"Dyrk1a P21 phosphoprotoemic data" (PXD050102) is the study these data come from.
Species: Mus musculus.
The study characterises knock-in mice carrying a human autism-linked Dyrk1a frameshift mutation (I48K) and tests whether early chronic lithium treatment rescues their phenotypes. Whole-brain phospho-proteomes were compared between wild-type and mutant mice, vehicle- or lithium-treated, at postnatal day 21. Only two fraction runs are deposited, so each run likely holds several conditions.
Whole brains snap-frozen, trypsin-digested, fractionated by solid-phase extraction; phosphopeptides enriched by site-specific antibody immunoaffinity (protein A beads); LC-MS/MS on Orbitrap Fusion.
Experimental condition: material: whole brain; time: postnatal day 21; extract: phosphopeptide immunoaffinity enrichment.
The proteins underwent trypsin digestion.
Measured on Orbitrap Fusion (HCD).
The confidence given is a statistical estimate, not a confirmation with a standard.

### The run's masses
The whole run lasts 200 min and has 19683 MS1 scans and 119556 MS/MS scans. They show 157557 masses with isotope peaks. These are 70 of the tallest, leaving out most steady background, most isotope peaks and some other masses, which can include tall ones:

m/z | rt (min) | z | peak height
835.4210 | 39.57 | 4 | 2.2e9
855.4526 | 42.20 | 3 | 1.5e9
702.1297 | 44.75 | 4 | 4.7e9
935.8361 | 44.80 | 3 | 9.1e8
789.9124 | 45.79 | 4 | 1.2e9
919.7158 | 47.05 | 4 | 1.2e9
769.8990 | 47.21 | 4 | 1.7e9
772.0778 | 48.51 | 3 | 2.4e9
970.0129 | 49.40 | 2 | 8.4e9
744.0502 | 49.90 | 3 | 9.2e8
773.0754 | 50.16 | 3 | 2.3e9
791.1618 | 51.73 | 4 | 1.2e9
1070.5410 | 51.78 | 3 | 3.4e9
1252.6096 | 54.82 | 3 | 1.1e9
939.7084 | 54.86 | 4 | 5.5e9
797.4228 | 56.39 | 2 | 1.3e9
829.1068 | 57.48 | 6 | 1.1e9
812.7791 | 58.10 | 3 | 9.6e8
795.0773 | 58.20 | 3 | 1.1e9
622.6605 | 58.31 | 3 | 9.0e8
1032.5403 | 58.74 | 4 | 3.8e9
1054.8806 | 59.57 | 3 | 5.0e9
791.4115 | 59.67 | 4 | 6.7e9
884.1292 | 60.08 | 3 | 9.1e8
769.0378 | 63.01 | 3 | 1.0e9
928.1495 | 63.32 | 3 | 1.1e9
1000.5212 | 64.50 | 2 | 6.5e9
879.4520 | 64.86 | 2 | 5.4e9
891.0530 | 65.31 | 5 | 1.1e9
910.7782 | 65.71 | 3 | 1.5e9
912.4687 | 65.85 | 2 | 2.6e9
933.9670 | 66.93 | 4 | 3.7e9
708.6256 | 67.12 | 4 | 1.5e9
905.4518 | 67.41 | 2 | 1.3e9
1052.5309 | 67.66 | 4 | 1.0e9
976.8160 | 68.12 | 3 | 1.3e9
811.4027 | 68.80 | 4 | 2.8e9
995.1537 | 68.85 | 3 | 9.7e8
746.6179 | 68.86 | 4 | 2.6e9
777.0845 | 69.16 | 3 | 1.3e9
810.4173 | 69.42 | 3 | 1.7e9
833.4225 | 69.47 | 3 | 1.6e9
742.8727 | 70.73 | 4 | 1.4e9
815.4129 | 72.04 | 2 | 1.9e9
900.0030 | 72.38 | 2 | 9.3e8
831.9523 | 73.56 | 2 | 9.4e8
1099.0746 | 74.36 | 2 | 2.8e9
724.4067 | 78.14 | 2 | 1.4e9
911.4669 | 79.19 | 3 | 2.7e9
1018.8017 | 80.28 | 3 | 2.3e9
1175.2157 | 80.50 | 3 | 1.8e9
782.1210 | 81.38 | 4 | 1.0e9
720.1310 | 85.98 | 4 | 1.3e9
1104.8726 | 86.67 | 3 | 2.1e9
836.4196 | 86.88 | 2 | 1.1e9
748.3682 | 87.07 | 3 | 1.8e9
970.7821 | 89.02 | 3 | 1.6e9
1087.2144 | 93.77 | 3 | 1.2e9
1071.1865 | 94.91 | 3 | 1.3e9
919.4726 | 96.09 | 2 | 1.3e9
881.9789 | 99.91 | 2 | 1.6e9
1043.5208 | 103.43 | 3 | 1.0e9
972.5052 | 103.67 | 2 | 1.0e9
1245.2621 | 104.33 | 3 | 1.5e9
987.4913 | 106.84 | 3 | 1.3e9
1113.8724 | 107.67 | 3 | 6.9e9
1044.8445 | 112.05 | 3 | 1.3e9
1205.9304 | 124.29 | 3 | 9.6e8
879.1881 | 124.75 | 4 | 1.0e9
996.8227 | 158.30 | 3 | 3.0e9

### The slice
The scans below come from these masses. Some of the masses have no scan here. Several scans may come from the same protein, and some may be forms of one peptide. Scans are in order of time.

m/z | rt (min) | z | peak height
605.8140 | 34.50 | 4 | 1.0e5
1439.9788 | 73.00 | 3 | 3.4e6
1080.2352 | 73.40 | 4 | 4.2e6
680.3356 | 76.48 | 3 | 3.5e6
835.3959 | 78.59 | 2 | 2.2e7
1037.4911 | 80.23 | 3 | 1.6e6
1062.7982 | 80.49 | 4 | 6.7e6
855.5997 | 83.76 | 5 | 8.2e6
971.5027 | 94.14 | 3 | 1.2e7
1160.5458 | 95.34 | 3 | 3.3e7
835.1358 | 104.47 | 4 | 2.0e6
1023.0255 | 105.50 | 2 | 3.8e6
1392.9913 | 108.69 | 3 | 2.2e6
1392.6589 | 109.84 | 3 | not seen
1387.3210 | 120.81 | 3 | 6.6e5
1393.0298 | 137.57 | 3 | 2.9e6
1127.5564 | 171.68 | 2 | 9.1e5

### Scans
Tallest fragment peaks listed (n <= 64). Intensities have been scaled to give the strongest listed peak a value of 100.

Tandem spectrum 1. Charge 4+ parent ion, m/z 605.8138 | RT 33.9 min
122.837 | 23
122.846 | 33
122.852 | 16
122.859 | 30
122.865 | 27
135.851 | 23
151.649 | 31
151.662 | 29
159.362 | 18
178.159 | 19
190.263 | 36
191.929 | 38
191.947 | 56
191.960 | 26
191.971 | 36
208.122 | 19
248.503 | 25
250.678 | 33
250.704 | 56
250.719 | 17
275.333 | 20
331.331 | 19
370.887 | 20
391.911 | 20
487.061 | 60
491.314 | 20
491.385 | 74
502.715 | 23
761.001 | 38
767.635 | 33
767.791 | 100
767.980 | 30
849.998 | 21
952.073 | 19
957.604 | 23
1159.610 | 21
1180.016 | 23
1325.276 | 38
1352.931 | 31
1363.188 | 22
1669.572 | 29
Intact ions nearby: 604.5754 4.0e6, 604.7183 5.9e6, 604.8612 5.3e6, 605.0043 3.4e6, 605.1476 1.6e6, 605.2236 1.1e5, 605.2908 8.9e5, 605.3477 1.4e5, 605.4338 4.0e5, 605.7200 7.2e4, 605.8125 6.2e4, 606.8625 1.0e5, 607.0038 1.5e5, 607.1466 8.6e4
Top hit: no peptide assigned

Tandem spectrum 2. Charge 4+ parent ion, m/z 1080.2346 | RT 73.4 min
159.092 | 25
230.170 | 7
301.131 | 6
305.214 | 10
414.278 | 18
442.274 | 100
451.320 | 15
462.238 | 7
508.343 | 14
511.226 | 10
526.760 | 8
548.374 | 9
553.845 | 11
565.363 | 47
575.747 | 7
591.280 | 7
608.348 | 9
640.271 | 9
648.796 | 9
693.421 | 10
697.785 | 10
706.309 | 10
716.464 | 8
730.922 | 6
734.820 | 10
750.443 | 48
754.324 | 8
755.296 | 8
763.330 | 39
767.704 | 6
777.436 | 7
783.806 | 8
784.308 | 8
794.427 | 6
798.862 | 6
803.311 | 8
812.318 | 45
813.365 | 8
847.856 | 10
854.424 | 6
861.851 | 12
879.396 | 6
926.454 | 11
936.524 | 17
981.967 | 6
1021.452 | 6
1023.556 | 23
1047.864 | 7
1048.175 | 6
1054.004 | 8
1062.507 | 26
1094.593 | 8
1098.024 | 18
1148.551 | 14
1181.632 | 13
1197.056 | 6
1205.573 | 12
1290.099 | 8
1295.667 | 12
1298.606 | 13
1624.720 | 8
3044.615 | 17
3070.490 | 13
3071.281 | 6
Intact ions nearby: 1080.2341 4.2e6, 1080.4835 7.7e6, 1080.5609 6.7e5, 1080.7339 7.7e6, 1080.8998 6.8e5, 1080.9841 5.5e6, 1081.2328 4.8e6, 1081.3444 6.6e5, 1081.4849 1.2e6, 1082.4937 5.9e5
Top hit: (tmtpro)-HPS(ph)WEEEDDGGVWNTAGSQGSTSSHNSASWGQGGK(tmtpro) (0.99)
Source protein: Trinucleotide repeat-containing gene 6B protein (Tnrc6b, Q8BKI2)
Fragment annotation: 159.092 is imm(W) | 301.131 is WN internal | 305.214 is cleaved tag | 414.278 is a1 | 442.274 is b1 | 451.320 is y1 | 462.238 is b5-H3PO4²⁺ | 508.343 is y2 | 511.226 is b5²⁺ | 526.760 is b6-H3PO4²⁺ | 565.363 is y3 | 575.747 is b6²⁺ | 591.280 is b7-H3PO4²⁺ | 608.348 is b3-H3PO4 | 640.271 is b7²⁺ | 648.796 is b8-H3PO4²⁺ | 693.421 is y4 | 697.785 is b8²⁺ | 706.309 is b9-H3PO4²⁺ | 734.820 is b10-H3PO4²⁺ | 750.443 is y5 | 755.296 is b9²⁺ | 763.330 is b11-H3PO4²⁺ | 783.806 is b10²⁺ | 784.308 is b10²⁺ isotope | 794.427 is b4-H3PO4 | 803.311 is b11-H2O²⁺ | 812.318 is b11²⁺ | 854.424 is y14²⁺ | 861.851 is b12²⁺ | 926.454 is y16²⁺ | 936.524 is y6 | 981.967 is y17-NH3²⁺ | 1021.452 is b5 | 1023.556 is y7 | 1062.507 is y19²⁺ | 1094.593 is y8 | 1098.024 is y20²⁺ | 1148.551 is y21²⁺ | 1181.632 is y9 | 1197.056 is y22-NH3²⁺ | 1205.573 is y22²⁺ | 1290.099 is y23-NH3²⁺ | 1295.667 is y10 | 1298.606 is y23²⁺ | 1624.720 is b12-H3PO4

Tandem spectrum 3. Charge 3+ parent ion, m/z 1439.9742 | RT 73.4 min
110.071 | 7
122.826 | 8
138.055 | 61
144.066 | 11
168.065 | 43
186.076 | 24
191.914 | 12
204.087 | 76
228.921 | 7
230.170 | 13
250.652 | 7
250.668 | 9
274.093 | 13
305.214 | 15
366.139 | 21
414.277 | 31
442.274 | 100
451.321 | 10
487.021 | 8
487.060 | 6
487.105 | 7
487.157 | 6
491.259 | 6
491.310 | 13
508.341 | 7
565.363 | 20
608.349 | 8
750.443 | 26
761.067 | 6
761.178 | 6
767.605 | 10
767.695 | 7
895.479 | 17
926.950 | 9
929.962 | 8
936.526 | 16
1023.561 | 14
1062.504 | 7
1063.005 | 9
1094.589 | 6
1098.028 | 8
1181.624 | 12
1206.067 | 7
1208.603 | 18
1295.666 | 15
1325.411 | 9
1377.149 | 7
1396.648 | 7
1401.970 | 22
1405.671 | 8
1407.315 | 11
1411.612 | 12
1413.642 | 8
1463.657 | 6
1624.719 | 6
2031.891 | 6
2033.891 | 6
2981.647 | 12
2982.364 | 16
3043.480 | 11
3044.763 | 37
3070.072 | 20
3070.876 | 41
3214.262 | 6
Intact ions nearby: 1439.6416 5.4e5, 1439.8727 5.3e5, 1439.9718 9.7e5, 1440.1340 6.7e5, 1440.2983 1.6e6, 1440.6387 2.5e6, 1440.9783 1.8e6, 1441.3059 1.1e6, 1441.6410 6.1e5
The same neutral mass as scan 2, in a different charge state and at about the same time. Recurring here: scan 2's y5, y6, y7, y8, y9, y10, y19²⁺ and y20²⁺.
Top hit: (tmtpro)-HPS(ph)WEEEDDGGVWNTAGSQGSTSSHNSASWGQGGK(tmtpro) (0.90)
Source protein: Trinucleotide repeat-containing gene 6B protein (Tnrc6b, Q8BKI2)
Fragment annotation: 110.071 is imm(H) | 305.214 is cleaved tag | 414.277 is a1 | 442.274 is b1 | 451.321 is y1 | 491.310 is y2-NH3 | 508.341 is y2 | 565.363 is y3 | 608.349 is b3-H3PO4 | 750.443 is y5 | 936.526 is y6 | 1023.561 is y7 | 1062.504 is y19²⁺ | 1063.005 is y19²⁺ isotope | 1094.589 is y8 | 1098.028 is y20²⁺ | 1181.624 is y9 | 1295.666 is y10 | 1396.648 is y26-NH3²⁺ | 1407.315 is parent-H3PO4³⁺ | 1411.612 is b9-H3PO4 | 1624.719 is b12-H3PO4

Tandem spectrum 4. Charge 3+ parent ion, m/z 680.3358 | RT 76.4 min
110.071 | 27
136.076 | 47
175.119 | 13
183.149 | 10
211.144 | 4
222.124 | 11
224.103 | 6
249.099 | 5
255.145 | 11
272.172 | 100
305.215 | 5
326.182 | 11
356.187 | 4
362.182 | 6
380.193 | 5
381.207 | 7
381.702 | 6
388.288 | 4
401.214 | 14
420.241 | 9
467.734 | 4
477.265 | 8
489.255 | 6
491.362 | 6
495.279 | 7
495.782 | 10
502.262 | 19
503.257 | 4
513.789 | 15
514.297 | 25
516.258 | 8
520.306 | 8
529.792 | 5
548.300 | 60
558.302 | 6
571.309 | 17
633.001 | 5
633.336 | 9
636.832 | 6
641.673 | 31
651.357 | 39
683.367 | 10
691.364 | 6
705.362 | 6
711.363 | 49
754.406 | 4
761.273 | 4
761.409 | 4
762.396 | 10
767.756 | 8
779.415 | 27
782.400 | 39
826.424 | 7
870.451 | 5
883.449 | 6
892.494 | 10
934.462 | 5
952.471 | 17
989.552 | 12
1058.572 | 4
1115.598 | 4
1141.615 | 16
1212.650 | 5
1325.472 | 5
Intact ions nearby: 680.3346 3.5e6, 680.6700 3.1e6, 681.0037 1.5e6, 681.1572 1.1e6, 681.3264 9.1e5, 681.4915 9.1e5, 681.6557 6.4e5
Top hit: (tmtpro)-DGAYATS(ph)PLQHLEPR (0.99)
Source protein: RIKEN cDNA B630019K06 gene (B630019K06Rik, Q7TNS5)
Fragment annotation: 110.071 is imm(H) | 136.076 is imm(Y) | 175.119 is y1 | 183.149 is PL-CO internal | 211.144 is PL internal | 255.145 is y2-NH3 | 272.172 is y2 | 305.215 is cleaved tag | 326.182 is y5²⁺ | 362.182 is HLE-H2O internal | 380.193 is HLE internal | 381.207 is y6-H2O²⁺ | 381.702 is y6-NH3²⁺ | 401.214 is y3 | 420.241 is b1 | 477.265 is b2 | 495.279 is y8²⁺ | 514.297 is y4 | 520.306 is a3 | 529.792 is y9-H3PO4²⁺ | 548.300 is b3 | 651.357 is y5 | 683.367 is a4 | 711.363 is b4 | 754.406 is a5 | 761.409 is y6-H2O | 762.396 is y6-NH3 | 779.415 is y6 | 782.400 is b5 | 883.449 is b6 | 892.494 is y7 | 952.471 is b7-H3PO4 | 989.552 is y8 | 1058.572 is y9-H3PO4

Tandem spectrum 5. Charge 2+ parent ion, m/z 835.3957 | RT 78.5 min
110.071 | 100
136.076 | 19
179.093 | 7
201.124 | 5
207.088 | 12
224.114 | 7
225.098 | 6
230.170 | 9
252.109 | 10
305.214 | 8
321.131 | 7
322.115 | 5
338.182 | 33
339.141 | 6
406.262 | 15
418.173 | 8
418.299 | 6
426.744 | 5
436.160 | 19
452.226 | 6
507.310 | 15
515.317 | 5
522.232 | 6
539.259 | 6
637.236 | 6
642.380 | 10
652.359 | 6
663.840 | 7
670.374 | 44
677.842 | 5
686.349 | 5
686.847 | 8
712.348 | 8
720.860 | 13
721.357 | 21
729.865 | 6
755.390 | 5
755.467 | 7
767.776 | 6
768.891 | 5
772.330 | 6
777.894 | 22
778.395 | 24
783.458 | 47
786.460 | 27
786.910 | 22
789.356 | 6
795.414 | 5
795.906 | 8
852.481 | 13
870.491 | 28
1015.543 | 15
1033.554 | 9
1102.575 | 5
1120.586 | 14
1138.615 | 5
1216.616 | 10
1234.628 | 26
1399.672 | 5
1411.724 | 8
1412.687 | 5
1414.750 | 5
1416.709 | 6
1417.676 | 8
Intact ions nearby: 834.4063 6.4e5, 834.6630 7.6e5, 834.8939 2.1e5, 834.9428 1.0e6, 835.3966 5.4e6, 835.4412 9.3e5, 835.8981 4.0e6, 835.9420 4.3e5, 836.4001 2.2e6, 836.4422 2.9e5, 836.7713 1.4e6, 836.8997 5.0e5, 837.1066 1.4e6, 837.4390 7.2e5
Top hit: (tmtpro)-TTYISYSNHS(ph)I (0.99)
Source protein: Metabotropic glutamate receptor 8 (Grm8, P47743)
Fragment annotation: 110.071 is imm(H) | 136.076 is imm(Y) | 201.124 is y2-H3PO4 | 224.114 is NH-CO internal | 252.109 is NH internal | 305.214 is cleaved tag | 321.131 is SNH-H2O internal | 338.182 is y3-H3PO4 | 339.141 is SNH internal | 406.262 is b1 | 436.160 is y3 | 452.226 is y4-H3PO4 | 507.310 is b2 | 539.259 is y5-H3PO4 | 637.236 is y5 | 642.380 is a3 | 652.359 is b3-H2O | 670.374 is b3 | 686.349 is b9²⁺ | 686.847 is b9²⁺ isotope | 720.860 is b10-H3PO4²⁺ | 721.357 is b10-H3PO4²⁺ isotope | 755.467 is a4 | 783.458 is b4 | 789.356 is y7-H3PO4 | 852.481 is b5-H2O | 870.491 is b5 | 1015.543 is b6-H2O | 1033.554 is b6 | 1102.575 is b7-H2O | 1120.586 is b7 | 1216.616 is b8-H2O | 1234.628 is b8

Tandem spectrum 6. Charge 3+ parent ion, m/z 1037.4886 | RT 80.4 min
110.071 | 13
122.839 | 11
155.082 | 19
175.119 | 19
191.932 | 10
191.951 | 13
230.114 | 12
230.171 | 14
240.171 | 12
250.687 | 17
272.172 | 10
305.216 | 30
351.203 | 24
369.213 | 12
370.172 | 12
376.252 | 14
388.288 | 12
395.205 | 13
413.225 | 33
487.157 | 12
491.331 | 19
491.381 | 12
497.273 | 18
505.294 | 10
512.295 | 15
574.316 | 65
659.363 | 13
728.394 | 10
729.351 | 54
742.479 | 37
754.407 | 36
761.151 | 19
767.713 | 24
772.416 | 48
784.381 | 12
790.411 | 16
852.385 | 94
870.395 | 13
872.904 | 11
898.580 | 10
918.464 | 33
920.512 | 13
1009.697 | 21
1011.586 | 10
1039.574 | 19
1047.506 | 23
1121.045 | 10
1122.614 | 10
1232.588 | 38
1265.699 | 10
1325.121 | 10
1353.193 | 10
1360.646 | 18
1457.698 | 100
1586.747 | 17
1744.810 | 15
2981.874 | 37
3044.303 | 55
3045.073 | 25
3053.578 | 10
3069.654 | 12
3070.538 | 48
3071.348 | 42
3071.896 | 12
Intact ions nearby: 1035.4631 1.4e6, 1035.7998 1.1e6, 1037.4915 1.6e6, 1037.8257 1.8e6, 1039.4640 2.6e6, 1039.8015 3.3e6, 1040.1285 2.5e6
Top hit: (tmtpro)-AES(ph)PTPGLTQGTEPGAGQEGAMFVHTR (0.99)
Source protein: Vacuolar fusion protein MON1 homolog A (Mon1a, Q6PDG8)
Fragment annotation: 110.071 is imm(H) | 155.082 is PG internal | 175.119 is y1 | 230.114 is TQ internal | 305.216 is cleaved tag | 369.213 is TPGL internal | 376.252 is b1 | 413.225 is y3 | 497.273 is PGLTQ internal | 505.294 is b2 | 512.295 is y4 | 574.316 is b3-H3PO4 | 659.363 is y5 | 729.351 is y14²⁺ | 772.416 is b5-H3PO4 | 790.411 is y6 | 852.385 is b5-H2O | 870.395 is b5 | 872.904 is y17²⁺ | 918.464 is y8 | 1039.574 is b8-H3PO4 | 1047.506 is y9 | 1121.045 is y22²⁺ | 1232.588 is y11 | 1360.646 is y13 | 1457.698 is y14 | 1586.747 is y15 | 1744.810 is y17

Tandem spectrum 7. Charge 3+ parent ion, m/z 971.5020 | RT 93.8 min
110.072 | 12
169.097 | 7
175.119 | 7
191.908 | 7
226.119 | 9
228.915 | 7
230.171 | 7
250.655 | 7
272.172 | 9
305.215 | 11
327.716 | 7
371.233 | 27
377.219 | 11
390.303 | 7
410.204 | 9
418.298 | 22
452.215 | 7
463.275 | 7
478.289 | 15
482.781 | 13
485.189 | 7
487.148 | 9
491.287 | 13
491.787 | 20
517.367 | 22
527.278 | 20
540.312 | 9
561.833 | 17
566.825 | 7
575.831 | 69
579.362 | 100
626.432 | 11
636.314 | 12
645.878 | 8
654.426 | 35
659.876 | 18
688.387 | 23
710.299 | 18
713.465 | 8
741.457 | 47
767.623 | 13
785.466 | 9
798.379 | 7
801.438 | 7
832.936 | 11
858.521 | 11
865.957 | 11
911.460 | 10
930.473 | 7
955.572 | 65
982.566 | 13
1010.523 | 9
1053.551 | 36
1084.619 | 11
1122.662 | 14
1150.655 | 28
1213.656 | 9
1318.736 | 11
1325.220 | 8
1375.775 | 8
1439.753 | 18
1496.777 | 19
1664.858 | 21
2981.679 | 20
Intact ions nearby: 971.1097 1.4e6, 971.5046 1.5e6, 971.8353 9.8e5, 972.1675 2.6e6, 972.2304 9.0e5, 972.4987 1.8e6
Top hit: (tmtpro)-IVHSPSGPAPAGPEEEPPLS(ph)PPLPR (0.99)
Source protein: RIKEN cDNA B630019K06 gene (B630019K06Rik, Q7TNS5)
Fragment annotation: 110.072 is imm(H) | 169.097 is PA internal | 175.119 is y1 | 226.119 is GPA internal | 272.172 is y2 | 305.215 is cleaved tag | 327.716 is b3²⁺ | 371.233 is b4²⁺ | 390.303 is a1 | 410.204 is PSGPA internal | 418.298 is b1 | 452.215 is PAGPE internal | 463.275 is b6²⁺ | 478.289 is y9-H3PO4²⁺ | 482.781 is b7-H2O²⁺ | 485.189 is PEEE internal | 491.787 is b7²⁺ | 517.367 is b2 | 527.278 is y9²⁺ | 540.312 is b8²⁺ | 566.825 is b9-H2O²⁺ | 575.831 is b9²⁺ | 579.362 is y5 | 626.432 is a3 | 654.426 is b3 | 659.876 is b11²⁺ | 688.387 is b12²⁺ | 713.465 is a4 | 741.457 is b4 | 801.438 is b14²⁺ | 832.936 is y16-H3PO4²⁺ | 858.521 is y8-H3PO4 | 865.957 is b15²⁺ | 930.473 is b16²⁺ | 955.572 is y9-H3PO4 | 982.566 is b7 | 1053.551 is y9 | 1084.619 is y10-H3PO4 | 1122.662 is a9 | 1150.655 is b9 | 1213.656 is y11-H3PO4 | 1318.736 is b11 | 1375.775 is b12 | 1439.753 is y13-H3PO4 | 1496.777 is y14-H3PO4 | 1664.858 is y16-H3PO4

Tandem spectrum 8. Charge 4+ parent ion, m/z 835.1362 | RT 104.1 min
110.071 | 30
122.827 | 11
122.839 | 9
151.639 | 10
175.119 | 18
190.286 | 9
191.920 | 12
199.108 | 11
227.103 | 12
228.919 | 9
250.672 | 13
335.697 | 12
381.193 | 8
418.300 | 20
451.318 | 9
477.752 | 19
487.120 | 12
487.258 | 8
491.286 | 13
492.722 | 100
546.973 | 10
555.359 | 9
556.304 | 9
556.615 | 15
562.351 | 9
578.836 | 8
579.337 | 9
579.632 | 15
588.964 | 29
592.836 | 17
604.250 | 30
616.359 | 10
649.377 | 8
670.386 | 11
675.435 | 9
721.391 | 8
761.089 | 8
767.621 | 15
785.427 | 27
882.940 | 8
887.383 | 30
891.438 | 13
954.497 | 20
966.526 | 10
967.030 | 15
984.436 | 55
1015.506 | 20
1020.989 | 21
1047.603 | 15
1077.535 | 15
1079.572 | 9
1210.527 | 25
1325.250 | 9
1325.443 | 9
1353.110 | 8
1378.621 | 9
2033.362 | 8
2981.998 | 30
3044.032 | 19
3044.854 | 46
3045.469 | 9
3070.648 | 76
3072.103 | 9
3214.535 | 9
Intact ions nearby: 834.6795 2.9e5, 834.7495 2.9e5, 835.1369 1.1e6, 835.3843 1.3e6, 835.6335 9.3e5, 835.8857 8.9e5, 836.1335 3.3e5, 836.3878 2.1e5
Top hit: (tmtpro)-LHN(deam)GS(ph)AS(ph)PPRVPSPPPAPEPPWPC(cam)GDR (0.90)
Source protein: Protein KHNYN (Khnyn, Q80U38)
Fragment annotation: 110.071 is imm(H) | 175.119 is y1 | 335.697 is b3²⁺ | 381.193 is PPW internal | 418.300 is b1 | 492.722 is y8²⁺ | 555.359 is b2 | 604.250 is y5 | 670.386 is b3 | 882.940 is b14-H3PO4²⁺ | 887.383 is y7 | 984.436 is y8 | 1015.506 is b17-H3PO4²⁺ | 1210.527 is y10 | 1378.621 is y12

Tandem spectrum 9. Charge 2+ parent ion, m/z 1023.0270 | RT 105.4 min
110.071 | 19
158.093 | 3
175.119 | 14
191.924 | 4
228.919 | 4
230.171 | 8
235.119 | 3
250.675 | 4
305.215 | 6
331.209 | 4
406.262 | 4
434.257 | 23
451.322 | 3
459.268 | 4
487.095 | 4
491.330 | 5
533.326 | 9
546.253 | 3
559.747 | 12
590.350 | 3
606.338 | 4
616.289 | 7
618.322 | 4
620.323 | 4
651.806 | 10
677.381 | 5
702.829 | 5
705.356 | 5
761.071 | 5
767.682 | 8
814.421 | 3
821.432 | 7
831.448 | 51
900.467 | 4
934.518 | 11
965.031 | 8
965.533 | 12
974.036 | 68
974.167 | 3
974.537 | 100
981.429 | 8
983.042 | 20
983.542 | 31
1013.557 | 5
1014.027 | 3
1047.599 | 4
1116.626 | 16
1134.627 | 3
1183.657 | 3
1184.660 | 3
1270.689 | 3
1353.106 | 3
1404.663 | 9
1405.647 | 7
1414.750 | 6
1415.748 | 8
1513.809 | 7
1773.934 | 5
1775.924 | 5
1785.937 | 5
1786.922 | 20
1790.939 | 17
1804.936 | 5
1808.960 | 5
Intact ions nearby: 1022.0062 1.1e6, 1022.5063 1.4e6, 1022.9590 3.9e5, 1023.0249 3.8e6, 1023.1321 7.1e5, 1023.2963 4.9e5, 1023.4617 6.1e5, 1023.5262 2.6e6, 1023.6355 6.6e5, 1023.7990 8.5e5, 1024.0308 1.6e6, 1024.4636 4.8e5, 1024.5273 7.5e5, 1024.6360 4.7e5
Top hit: (tmtpro)-EVGSSGLLS(ph)PQFQGVR (0.99)
Source protein: Protein KHNYN (Khnyn, Q80U38)
Fragment annotation: 158.093 is y1-NH3 | 175.119 is y1 | 305.215 is cleaved tag | 331.209 is y3 | 406.262 is a1 | 434.257 is b1 | 459.268 is y4 | 533.326 is b2 | 590.350 is b3 | 606.338 is y5 | 677.381 is b4 | 814.421 is y7-NH3 | 821.432 is b6 | 831.448 is y7 | 900.467 is y8-H3PO4 | 934.518 is b7 | 974.036 is parent-H3PO4²⁺ | 974.537 is parent-H3PO4²⁺ isotope | 981.429 is y8-NH3 | 1013.557 is y9-H3PO4 | 1014.027 is parent-H2O²⁺ | 1047.599 is b8 | 1116.626 is b9-H3PO4 | 1183.657 is y11-H3PO4 | 1184.660 is y11-H3PO4 isotope | 1270.689 is y12-H3PO4 | 1414.750 is y14-H3PO4 | 1415.748 is y14-H3PO4 isotope | 1513.809 is y15-H3PO4

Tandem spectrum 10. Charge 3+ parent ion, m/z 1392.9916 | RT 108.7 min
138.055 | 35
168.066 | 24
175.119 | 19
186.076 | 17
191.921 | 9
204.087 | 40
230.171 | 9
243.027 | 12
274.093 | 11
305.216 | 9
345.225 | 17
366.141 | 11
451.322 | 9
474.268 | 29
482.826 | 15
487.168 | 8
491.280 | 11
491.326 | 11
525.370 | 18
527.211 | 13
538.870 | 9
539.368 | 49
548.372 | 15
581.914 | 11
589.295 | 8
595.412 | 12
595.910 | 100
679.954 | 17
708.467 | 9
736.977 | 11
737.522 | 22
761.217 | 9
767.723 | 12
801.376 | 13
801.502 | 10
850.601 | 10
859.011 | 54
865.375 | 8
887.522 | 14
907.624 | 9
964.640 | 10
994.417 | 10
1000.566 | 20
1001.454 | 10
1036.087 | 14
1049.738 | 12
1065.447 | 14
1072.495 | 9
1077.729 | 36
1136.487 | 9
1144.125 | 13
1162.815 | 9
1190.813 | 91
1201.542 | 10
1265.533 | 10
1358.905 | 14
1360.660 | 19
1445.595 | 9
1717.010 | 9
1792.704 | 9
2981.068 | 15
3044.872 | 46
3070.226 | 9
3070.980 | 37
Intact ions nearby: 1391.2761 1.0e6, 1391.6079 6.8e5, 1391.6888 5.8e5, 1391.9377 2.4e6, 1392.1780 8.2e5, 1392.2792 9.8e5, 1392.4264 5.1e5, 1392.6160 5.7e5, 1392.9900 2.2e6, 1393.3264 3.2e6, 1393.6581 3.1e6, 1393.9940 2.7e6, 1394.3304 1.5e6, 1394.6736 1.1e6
Top hit: (tmtpro)-K(tmtpro)LGGLLPAGGEN(deam)GPEAT(ph)DVSDEDEAAEM(ox)EDEAVR (0.90)
Source protein: 1-phosphatidylinositol 4,5-bisphosphate phosphodiesterase delta-1 (Plcd1, Q8R3B1)
Fragment annotation: 175.119 is y1 | 305.216 is cleaved tag | 345.225 is y3 | 474.268 is y4 | 482.826 is b4²⁺ | 527.211 is PAGGEN(deam) internal | 539.368 is b5²⁺ | 589.295 is y5 | 595.910 is b6²⁺ | 679.954 is b8²⁺ | 708.467 is b9²⁺ | 736.977 is b10²⁺ | 737.522 is b1 | 801.376 is y7-CH4SO | 801.502 is b11²⁺ | 850.601 is b2 | 859.011 is b12²⁺ | 865.375 is y7 | 887.522 is b13²⁺ | 907.624 is b3 | 964.640 is b4 | 994.417 is y8 | 1000.566 is b15²⁺ | 1001.454 is y9-CH4SO | 1036.087 is b16²⁺ | 1049.738 is a5 | 1065.447 is y9 | 1072.495 is y10-CH4SO | 1077.729 is b5 | 1136.487 is y10 | 1162.815 is a6 | 1190.813 is b6 | 1201.542 is y11-CH4SO | 1265.533 is y11 | 1358.905 is b8 | 1717.010 is b12

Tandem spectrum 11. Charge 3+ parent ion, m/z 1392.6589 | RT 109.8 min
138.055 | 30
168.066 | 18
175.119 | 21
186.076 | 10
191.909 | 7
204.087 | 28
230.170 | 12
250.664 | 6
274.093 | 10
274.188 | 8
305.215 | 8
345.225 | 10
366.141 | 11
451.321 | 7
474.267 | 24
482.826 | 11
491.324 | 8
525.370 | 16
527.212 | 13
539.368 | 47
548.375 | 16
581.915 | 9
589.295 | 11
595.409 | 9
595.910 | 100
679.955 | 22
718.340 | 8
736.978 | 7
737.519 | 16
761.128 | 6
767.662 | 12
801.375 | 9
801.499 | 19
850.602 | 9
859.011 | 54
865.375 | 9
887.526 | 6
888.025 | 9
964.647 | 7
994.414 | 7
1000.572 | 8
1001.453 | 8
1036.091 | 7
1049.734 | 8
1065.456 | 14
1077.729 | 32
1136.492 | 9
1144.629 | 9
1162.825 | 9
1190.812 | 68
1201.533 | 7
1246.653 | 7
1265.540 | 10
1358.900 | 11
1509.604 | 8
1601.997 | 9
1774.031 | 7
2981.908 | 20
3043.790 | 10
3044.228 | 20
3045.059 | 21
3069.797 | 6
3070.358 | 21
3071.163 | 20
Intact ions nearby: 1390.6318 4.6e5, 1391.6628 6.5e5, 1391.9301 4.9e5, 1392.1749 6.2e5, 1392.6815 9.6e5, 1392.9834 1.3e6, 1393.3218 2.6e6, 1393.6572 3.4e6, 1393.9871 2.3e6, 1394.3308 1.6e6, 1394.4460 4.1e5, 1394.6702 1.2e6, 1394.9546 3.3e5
Against scan 10, the neutral mass is about 1.00 Da lighter. Recurring here: scan 10's y3, y4, y5, y7, y8, y9, y10 and y11.
Top hit: (tmtpro)-K(tmtpro)LGGLLPAGGENGPEATDVS(ph)DEDEAAEM(ox)EDEAVR (0.60); else (tmtpro)-K(tmtpro)LGGLLPAGGENGPEAT(ph)DVSDEDEAAEM(ox)EDEAVR (0.35)
Too few site-determining ions to place the modification firmly.
Source protein: 1-phosphatidylinositol 4,5-bisphosphate phosphodiesterase delta-1 (Plcd1, Q8R3B1)
Fragment annotation under the best match: 175.119 is y1 | 274.188 is y2 | 305.215 is cleaved tag | 345.225 is y3 | 474.267 is y4 | 482.826 is b4²⁺ | 539.368 is b5²⁺ | 589.295 is y5 | 595.910 is b6²⁺ | 679.955 is b8²⁺ | 718.340 is y6 | 736.978 is b10²⁺ | 737.519 is b1 | 801.375 is y7-CH4SO | 801.499 is b11²⁺ | 850.602 is b2 | 865.375 is y7 | 964.647 is b4 | 994.414 is y8 | 1001.453 is y9-CH4SO | 1049.734 is a5 | 1065.456 is y9 | 1077.729 is b5 | 1136.492 is y10 | 1162.825 is a6 | 1190.812 is b6 | 1201.533 is y11-CH4SO | 1265.540 is y11 | 1358.900 is b8 | 1509.604 is y13 | 1601.997 is b11

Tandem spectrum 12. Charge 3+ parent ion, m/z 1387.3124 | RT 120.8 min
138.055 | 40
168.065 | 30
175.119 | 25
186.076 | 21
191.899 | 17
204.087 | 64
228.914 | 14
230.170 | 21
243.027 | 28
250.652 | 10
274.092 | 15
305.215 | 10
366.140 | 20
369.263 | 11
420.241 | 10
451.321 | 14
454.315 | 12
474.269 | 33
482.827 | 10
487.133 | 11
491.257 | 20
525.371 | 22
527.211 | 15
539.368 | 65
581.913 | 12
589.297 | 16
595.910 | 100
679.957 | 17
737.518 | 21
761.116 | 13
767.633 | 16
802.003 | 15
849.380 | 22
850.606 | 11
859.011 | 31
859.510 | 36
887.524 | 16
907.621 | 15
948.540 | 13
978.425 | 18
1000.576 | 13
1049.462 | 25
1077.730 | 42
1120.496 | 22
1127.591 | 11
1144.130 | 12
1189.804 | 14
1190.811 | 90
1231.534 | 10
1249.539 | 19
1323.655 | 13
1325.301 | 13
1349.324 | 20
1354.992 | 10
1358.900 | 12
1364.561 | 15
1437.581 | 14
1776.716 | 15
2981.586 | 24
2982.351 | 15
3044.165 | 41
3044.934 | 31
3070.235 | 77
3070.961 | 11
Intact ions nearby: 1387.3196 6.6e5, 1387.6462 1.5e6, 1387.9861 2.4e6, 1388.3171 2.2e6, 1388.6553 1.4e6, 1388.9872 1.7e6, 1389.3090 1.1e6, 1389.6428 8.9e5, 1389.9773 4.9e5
Compared with scan 10, this peptide measures about 17.04 Da lighter. Shared peaks include that scan's b5²⁺, b6, b6²⁺, b8, b8²⁺, y1, y4 and y5.
Top hit: (tmtpro)-K(tmtpro)LGGLLPAGGENGPEATDVS(ph)DEDEAAEMEDEAVR (0.85); else (tmtpro)-K(tmtpro)LGGLLPAGGENGPEAT(ph)DVSDEDEAAEMEDEAVR (0.05)
Too few site-determining ions to place the modification firmly.
Source protein: 1-phosphatidylinositol 4,5-bisphosphate phosphodiesterase delta-1 (Plcd1, Q8R3B1)
Fragment annotation under the best match: 175.119 is y1 | 305.215 is cleaved tag | 369.263 is b1²⁺ | 454.315 is b3²⁺ | 474.269 is y4 | 482.827 is b4²⁺ | 539.368 is b5²⁺ | 589.297 is y5 | 595.910 is b6²⁺ | 679.957 is b8²⁺ | 737.518 is b1 | 849.380 is y7 | 850.606 is b2 | 907.621 is b3 | 978.425 is y8 | 1049.462 is y9 | 1077.730 is b5 | 1120.496 is y10 | 1190.811 is b6 | 1231.534 is y11-H2O | 1249.539 is y11 | 1358.900 is b8 | 1364.561 is y12 | 1776.716 is y16-H3PO4

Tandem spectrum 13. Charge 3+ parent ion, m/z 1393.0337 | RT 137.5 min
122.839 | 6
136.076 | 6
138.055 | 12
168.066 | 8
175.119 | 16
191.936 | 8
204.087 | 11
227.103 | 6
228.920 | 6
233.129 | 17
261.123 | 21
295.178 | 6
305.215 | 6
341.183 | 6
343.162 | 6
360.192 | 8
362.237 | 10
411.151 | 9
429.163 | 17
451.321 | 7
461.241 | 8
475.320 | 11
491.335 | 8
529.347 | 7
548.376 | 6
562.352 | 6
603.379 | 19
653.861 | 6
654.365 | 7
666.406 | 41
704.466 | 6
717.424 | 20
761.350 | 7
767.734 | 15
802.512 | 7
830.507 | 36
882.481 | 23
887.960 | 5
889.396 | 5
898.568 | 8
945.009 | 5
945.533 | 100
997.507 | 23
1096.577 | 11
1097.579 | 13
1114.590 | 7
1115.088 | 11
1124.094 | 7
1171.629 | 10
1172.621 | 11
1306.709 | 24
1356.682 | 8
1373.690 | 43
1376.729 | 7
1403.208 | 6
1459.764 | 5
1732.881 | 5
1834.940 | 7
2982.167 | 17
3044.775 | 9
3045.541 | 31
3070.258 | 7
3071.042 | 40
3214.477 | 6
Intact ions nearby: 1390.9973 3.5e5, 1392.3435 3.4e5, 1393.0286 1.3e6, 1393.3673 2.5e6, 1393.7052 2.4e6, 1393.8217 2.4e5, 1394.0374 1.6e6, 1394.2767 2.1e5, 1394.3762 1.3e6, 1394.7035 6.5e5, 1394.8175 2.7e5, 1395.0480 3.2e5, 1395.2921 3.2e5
Top hit: (tmtpro)-GIQNIDPESDPYVTPGSVLGGTTTS(ph)PIVDTDHQLLR (0.45); else (tmtpro)-GIQNIDPESDPYVT(ph)PGSVLGGTTTSPIVDTDHQLLR (0.10); else (tmtpro)-GIQNIDPESDPYVTPGS(ph)VLGGTTTSPIVDTDHQLLR (0.10); else (tmtpro)-GIQNIDPESDPYVTPGSVLGGT(ph)TTSPIVDTDHQLLR (0.10); else something else (0.25)
Too few site-determining ions to place the modification firmly.
Source protein: Trinucleotide repeat-containing gene 6B protein (Tnrc6b, Q8BKI2), if the peptide is right
Fragment annotation under the best match: 136.076 is imm(Y) | 175.119 is y1 | 227.103 is PE internal | 233.129 is PY-CO internal | 261.123 is PY internal | 305.215 is cleaved tag | 341.183 is PGSV internal | 343.162 is NID internal | 360.192 is PYV internal | 362.237 is b1 | 429.163 is DPES internal | 461.241 is PYVT internal | 475.320 is b2 | 529.347 is y4 | 603.379 is b3 | 653.861 is y11²⁺ | 654.365 is y11²⁺ isotope | 666.406 is y5 | 717.424 is b4 | 802.512 is a5 | 830.507 is b5 | 882.481 is y7 | 945.533 is b6 | 997.507 is y8 | 1096.577 is y9 | 1097.579 is y9 isotope | 1171.629 is b8 | 1306.709 is y11 | 1373.690 is b10 | 1732.881 is b13

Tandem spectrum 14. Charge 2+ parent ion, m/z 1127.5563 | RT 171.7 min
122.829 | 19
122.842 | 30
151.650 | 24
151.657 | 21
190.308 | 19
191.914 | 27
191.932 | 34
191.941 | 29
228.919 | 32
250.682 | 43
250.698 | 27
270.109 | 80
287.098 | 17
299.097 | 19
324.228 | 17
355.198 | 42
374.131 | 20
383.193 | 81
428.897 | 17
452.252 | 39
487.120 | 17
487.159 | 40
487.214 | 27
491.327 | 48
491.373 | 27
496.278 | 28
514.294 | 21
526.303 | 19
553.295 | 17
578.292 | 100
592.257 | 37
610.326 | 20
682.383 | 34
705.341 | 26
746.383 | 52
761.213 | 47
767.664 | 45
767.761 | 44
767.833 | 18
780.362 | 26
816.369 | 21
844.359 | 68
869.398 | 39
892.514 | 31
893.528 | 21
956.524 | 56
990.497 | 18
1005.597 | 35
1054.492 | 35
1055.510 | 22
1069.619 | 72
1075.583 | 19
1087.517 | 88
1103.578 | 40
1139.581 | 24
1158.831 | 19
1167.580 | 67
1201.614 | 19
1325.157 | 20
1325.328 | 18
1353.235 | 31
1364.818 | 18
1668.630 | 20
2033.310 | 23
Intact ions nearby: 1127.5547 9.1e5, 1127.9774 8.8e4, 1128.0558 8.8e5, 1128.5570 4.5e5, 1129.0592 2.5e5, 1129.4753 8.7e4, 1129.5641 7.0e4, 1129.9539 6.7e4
Top hit: (tmtpro)-M(ox)GS(ph)PAPLLPGDLLGGGSDSI (0.90)
Source protein: Trinucleotide repeat-containing gene 6B protein (Tnrc6b, Q8BKI2)
Fragment annotation: 270.109 is PGD internal | 324.228 is PLL internal | 383.193 is LPGD internal | 452.252 is b1 | 496.278 is PGDLL internal | 553.295 is PGDLLG internal | 578.292 is b3-H3PO4 | 592.257 is y7 | 705.341 is y8 | 746.383 is b5-H3PO4 | 780.362 is b5-CH4SO | 816.369 is a5 | 844.359 is b5 | 956.524 is b7-H3PO4 | 990.497 is b7-CH4SO | 1054.492 is b7 | 1087.517 is y12 | 1103.578 is b8-CH4SO | 1139.581 is a8 | 1167.580 is b8

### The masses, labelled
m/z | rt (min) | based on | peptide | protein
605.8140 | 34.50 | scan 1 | unassigned | -
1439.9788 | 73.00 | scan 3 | (tmtpro)-HPS(ph)WEEEDDGGVWNTAGSQGSTSSHNSASWGQGGK(tmtpro) | Tnrc6b
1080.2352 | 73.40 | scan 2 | (tmtpro)-HPS(ph)WEEEDDGGVWNTAGSQGSTSSHNSASWGQGGK(tmtpro) | Tnrc6b
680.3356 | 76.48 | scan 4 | (tmtpro)-DGAYATS(ph)PLQHLEPR | RIKEN cDNA B630019K06 gene (Q7TNS5)
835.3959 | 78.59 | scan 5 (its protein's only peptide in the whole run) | (tmtpro)-TTYISYSNHS(ph)I | Grm8 (rests on one peptide)
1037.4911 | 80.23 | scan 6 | (tmtpro)-AES(ph)PTPGLTQGTEPGAGQEGAMFVHTR | Mon1a
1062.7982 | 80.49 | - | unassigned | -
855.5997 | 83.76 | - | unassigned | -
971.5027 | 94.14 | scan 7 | (tmtpro)-IVHSPSGPAPAGPEEEPPLS(ph)PPLPR | RIKEN cDNA B630019K06 gene (Q7TNS5)
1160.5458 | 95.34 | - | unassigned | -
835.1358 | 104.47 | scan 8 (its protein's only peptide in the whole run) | (tmtpro)-LHN(deam)GS(ph)AS(ph)PPRVPSPPPAPEPPWPC(cam)GDR | Khnyn (rests on one peptide)
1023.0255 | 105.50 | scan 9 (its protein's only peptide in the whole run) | (tmtpro)-EVGSSGLLS(ph)PQFQGVR | Khnyn (rests on one peptide)
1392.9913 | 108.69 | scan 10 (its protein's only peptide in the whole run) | (tmtpro)-K(tmtpro)LGGLLPAGGEN(deam)GPEAT(ph)DVSDEDEAAEM(ox)EDEAVR | Plcd1 (rests on one peptide)
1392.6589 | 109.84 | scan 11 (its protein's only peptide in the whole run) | (tmtpro)-K(tmtpro)LGGLLPAGGENGPEATDVS(ph)DEDEAAEM(ox)EDEAVR (site uncertain) | Plcd1 (rests on one peptide)
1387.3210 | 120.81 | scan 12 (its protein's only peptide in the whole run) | (tmtpro)-K(tmtpro)LGGLLPAGGENGPEATDVS(ph)DEDEAAEMEDEAVR (site uncertain) | Plcd1 (rests on one peptide)
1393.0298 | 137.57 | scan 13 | (tmtpro)-GIQNIDPESDPYVTPGSVLGGTTTS(ph)PIVDTDHQLLR (only a guess) | Tnrc6b, if the peptide is right
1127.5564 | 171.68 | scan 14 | (tmtpro)-M(ox)GS(ph)PAPLLPGDLLGGGSDSI | Tnrc6b

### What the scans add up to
- Scans 2, 3 and 14: 2 peptides of Trinucleotide repeat-containing gene 6B protein (Tnrc6b, Q8BKI2). These scans cover residues 1043-1077 and 1791-1810 of its 1810 residues. Scan 13 may belong here too.
- Scans 4 and 7: 2 peptides of RIKEN cDNA B630019K06 gene (B630019K06Rik, Q7TNS5). These scans cover residues 66-105 of its 333 residues.
- Scans 8 and 9: 2 peptides of Protein KHNYN (Khnyn, Q80U38). These scans cover residues 206-221 and 343-369 of its 671 residues.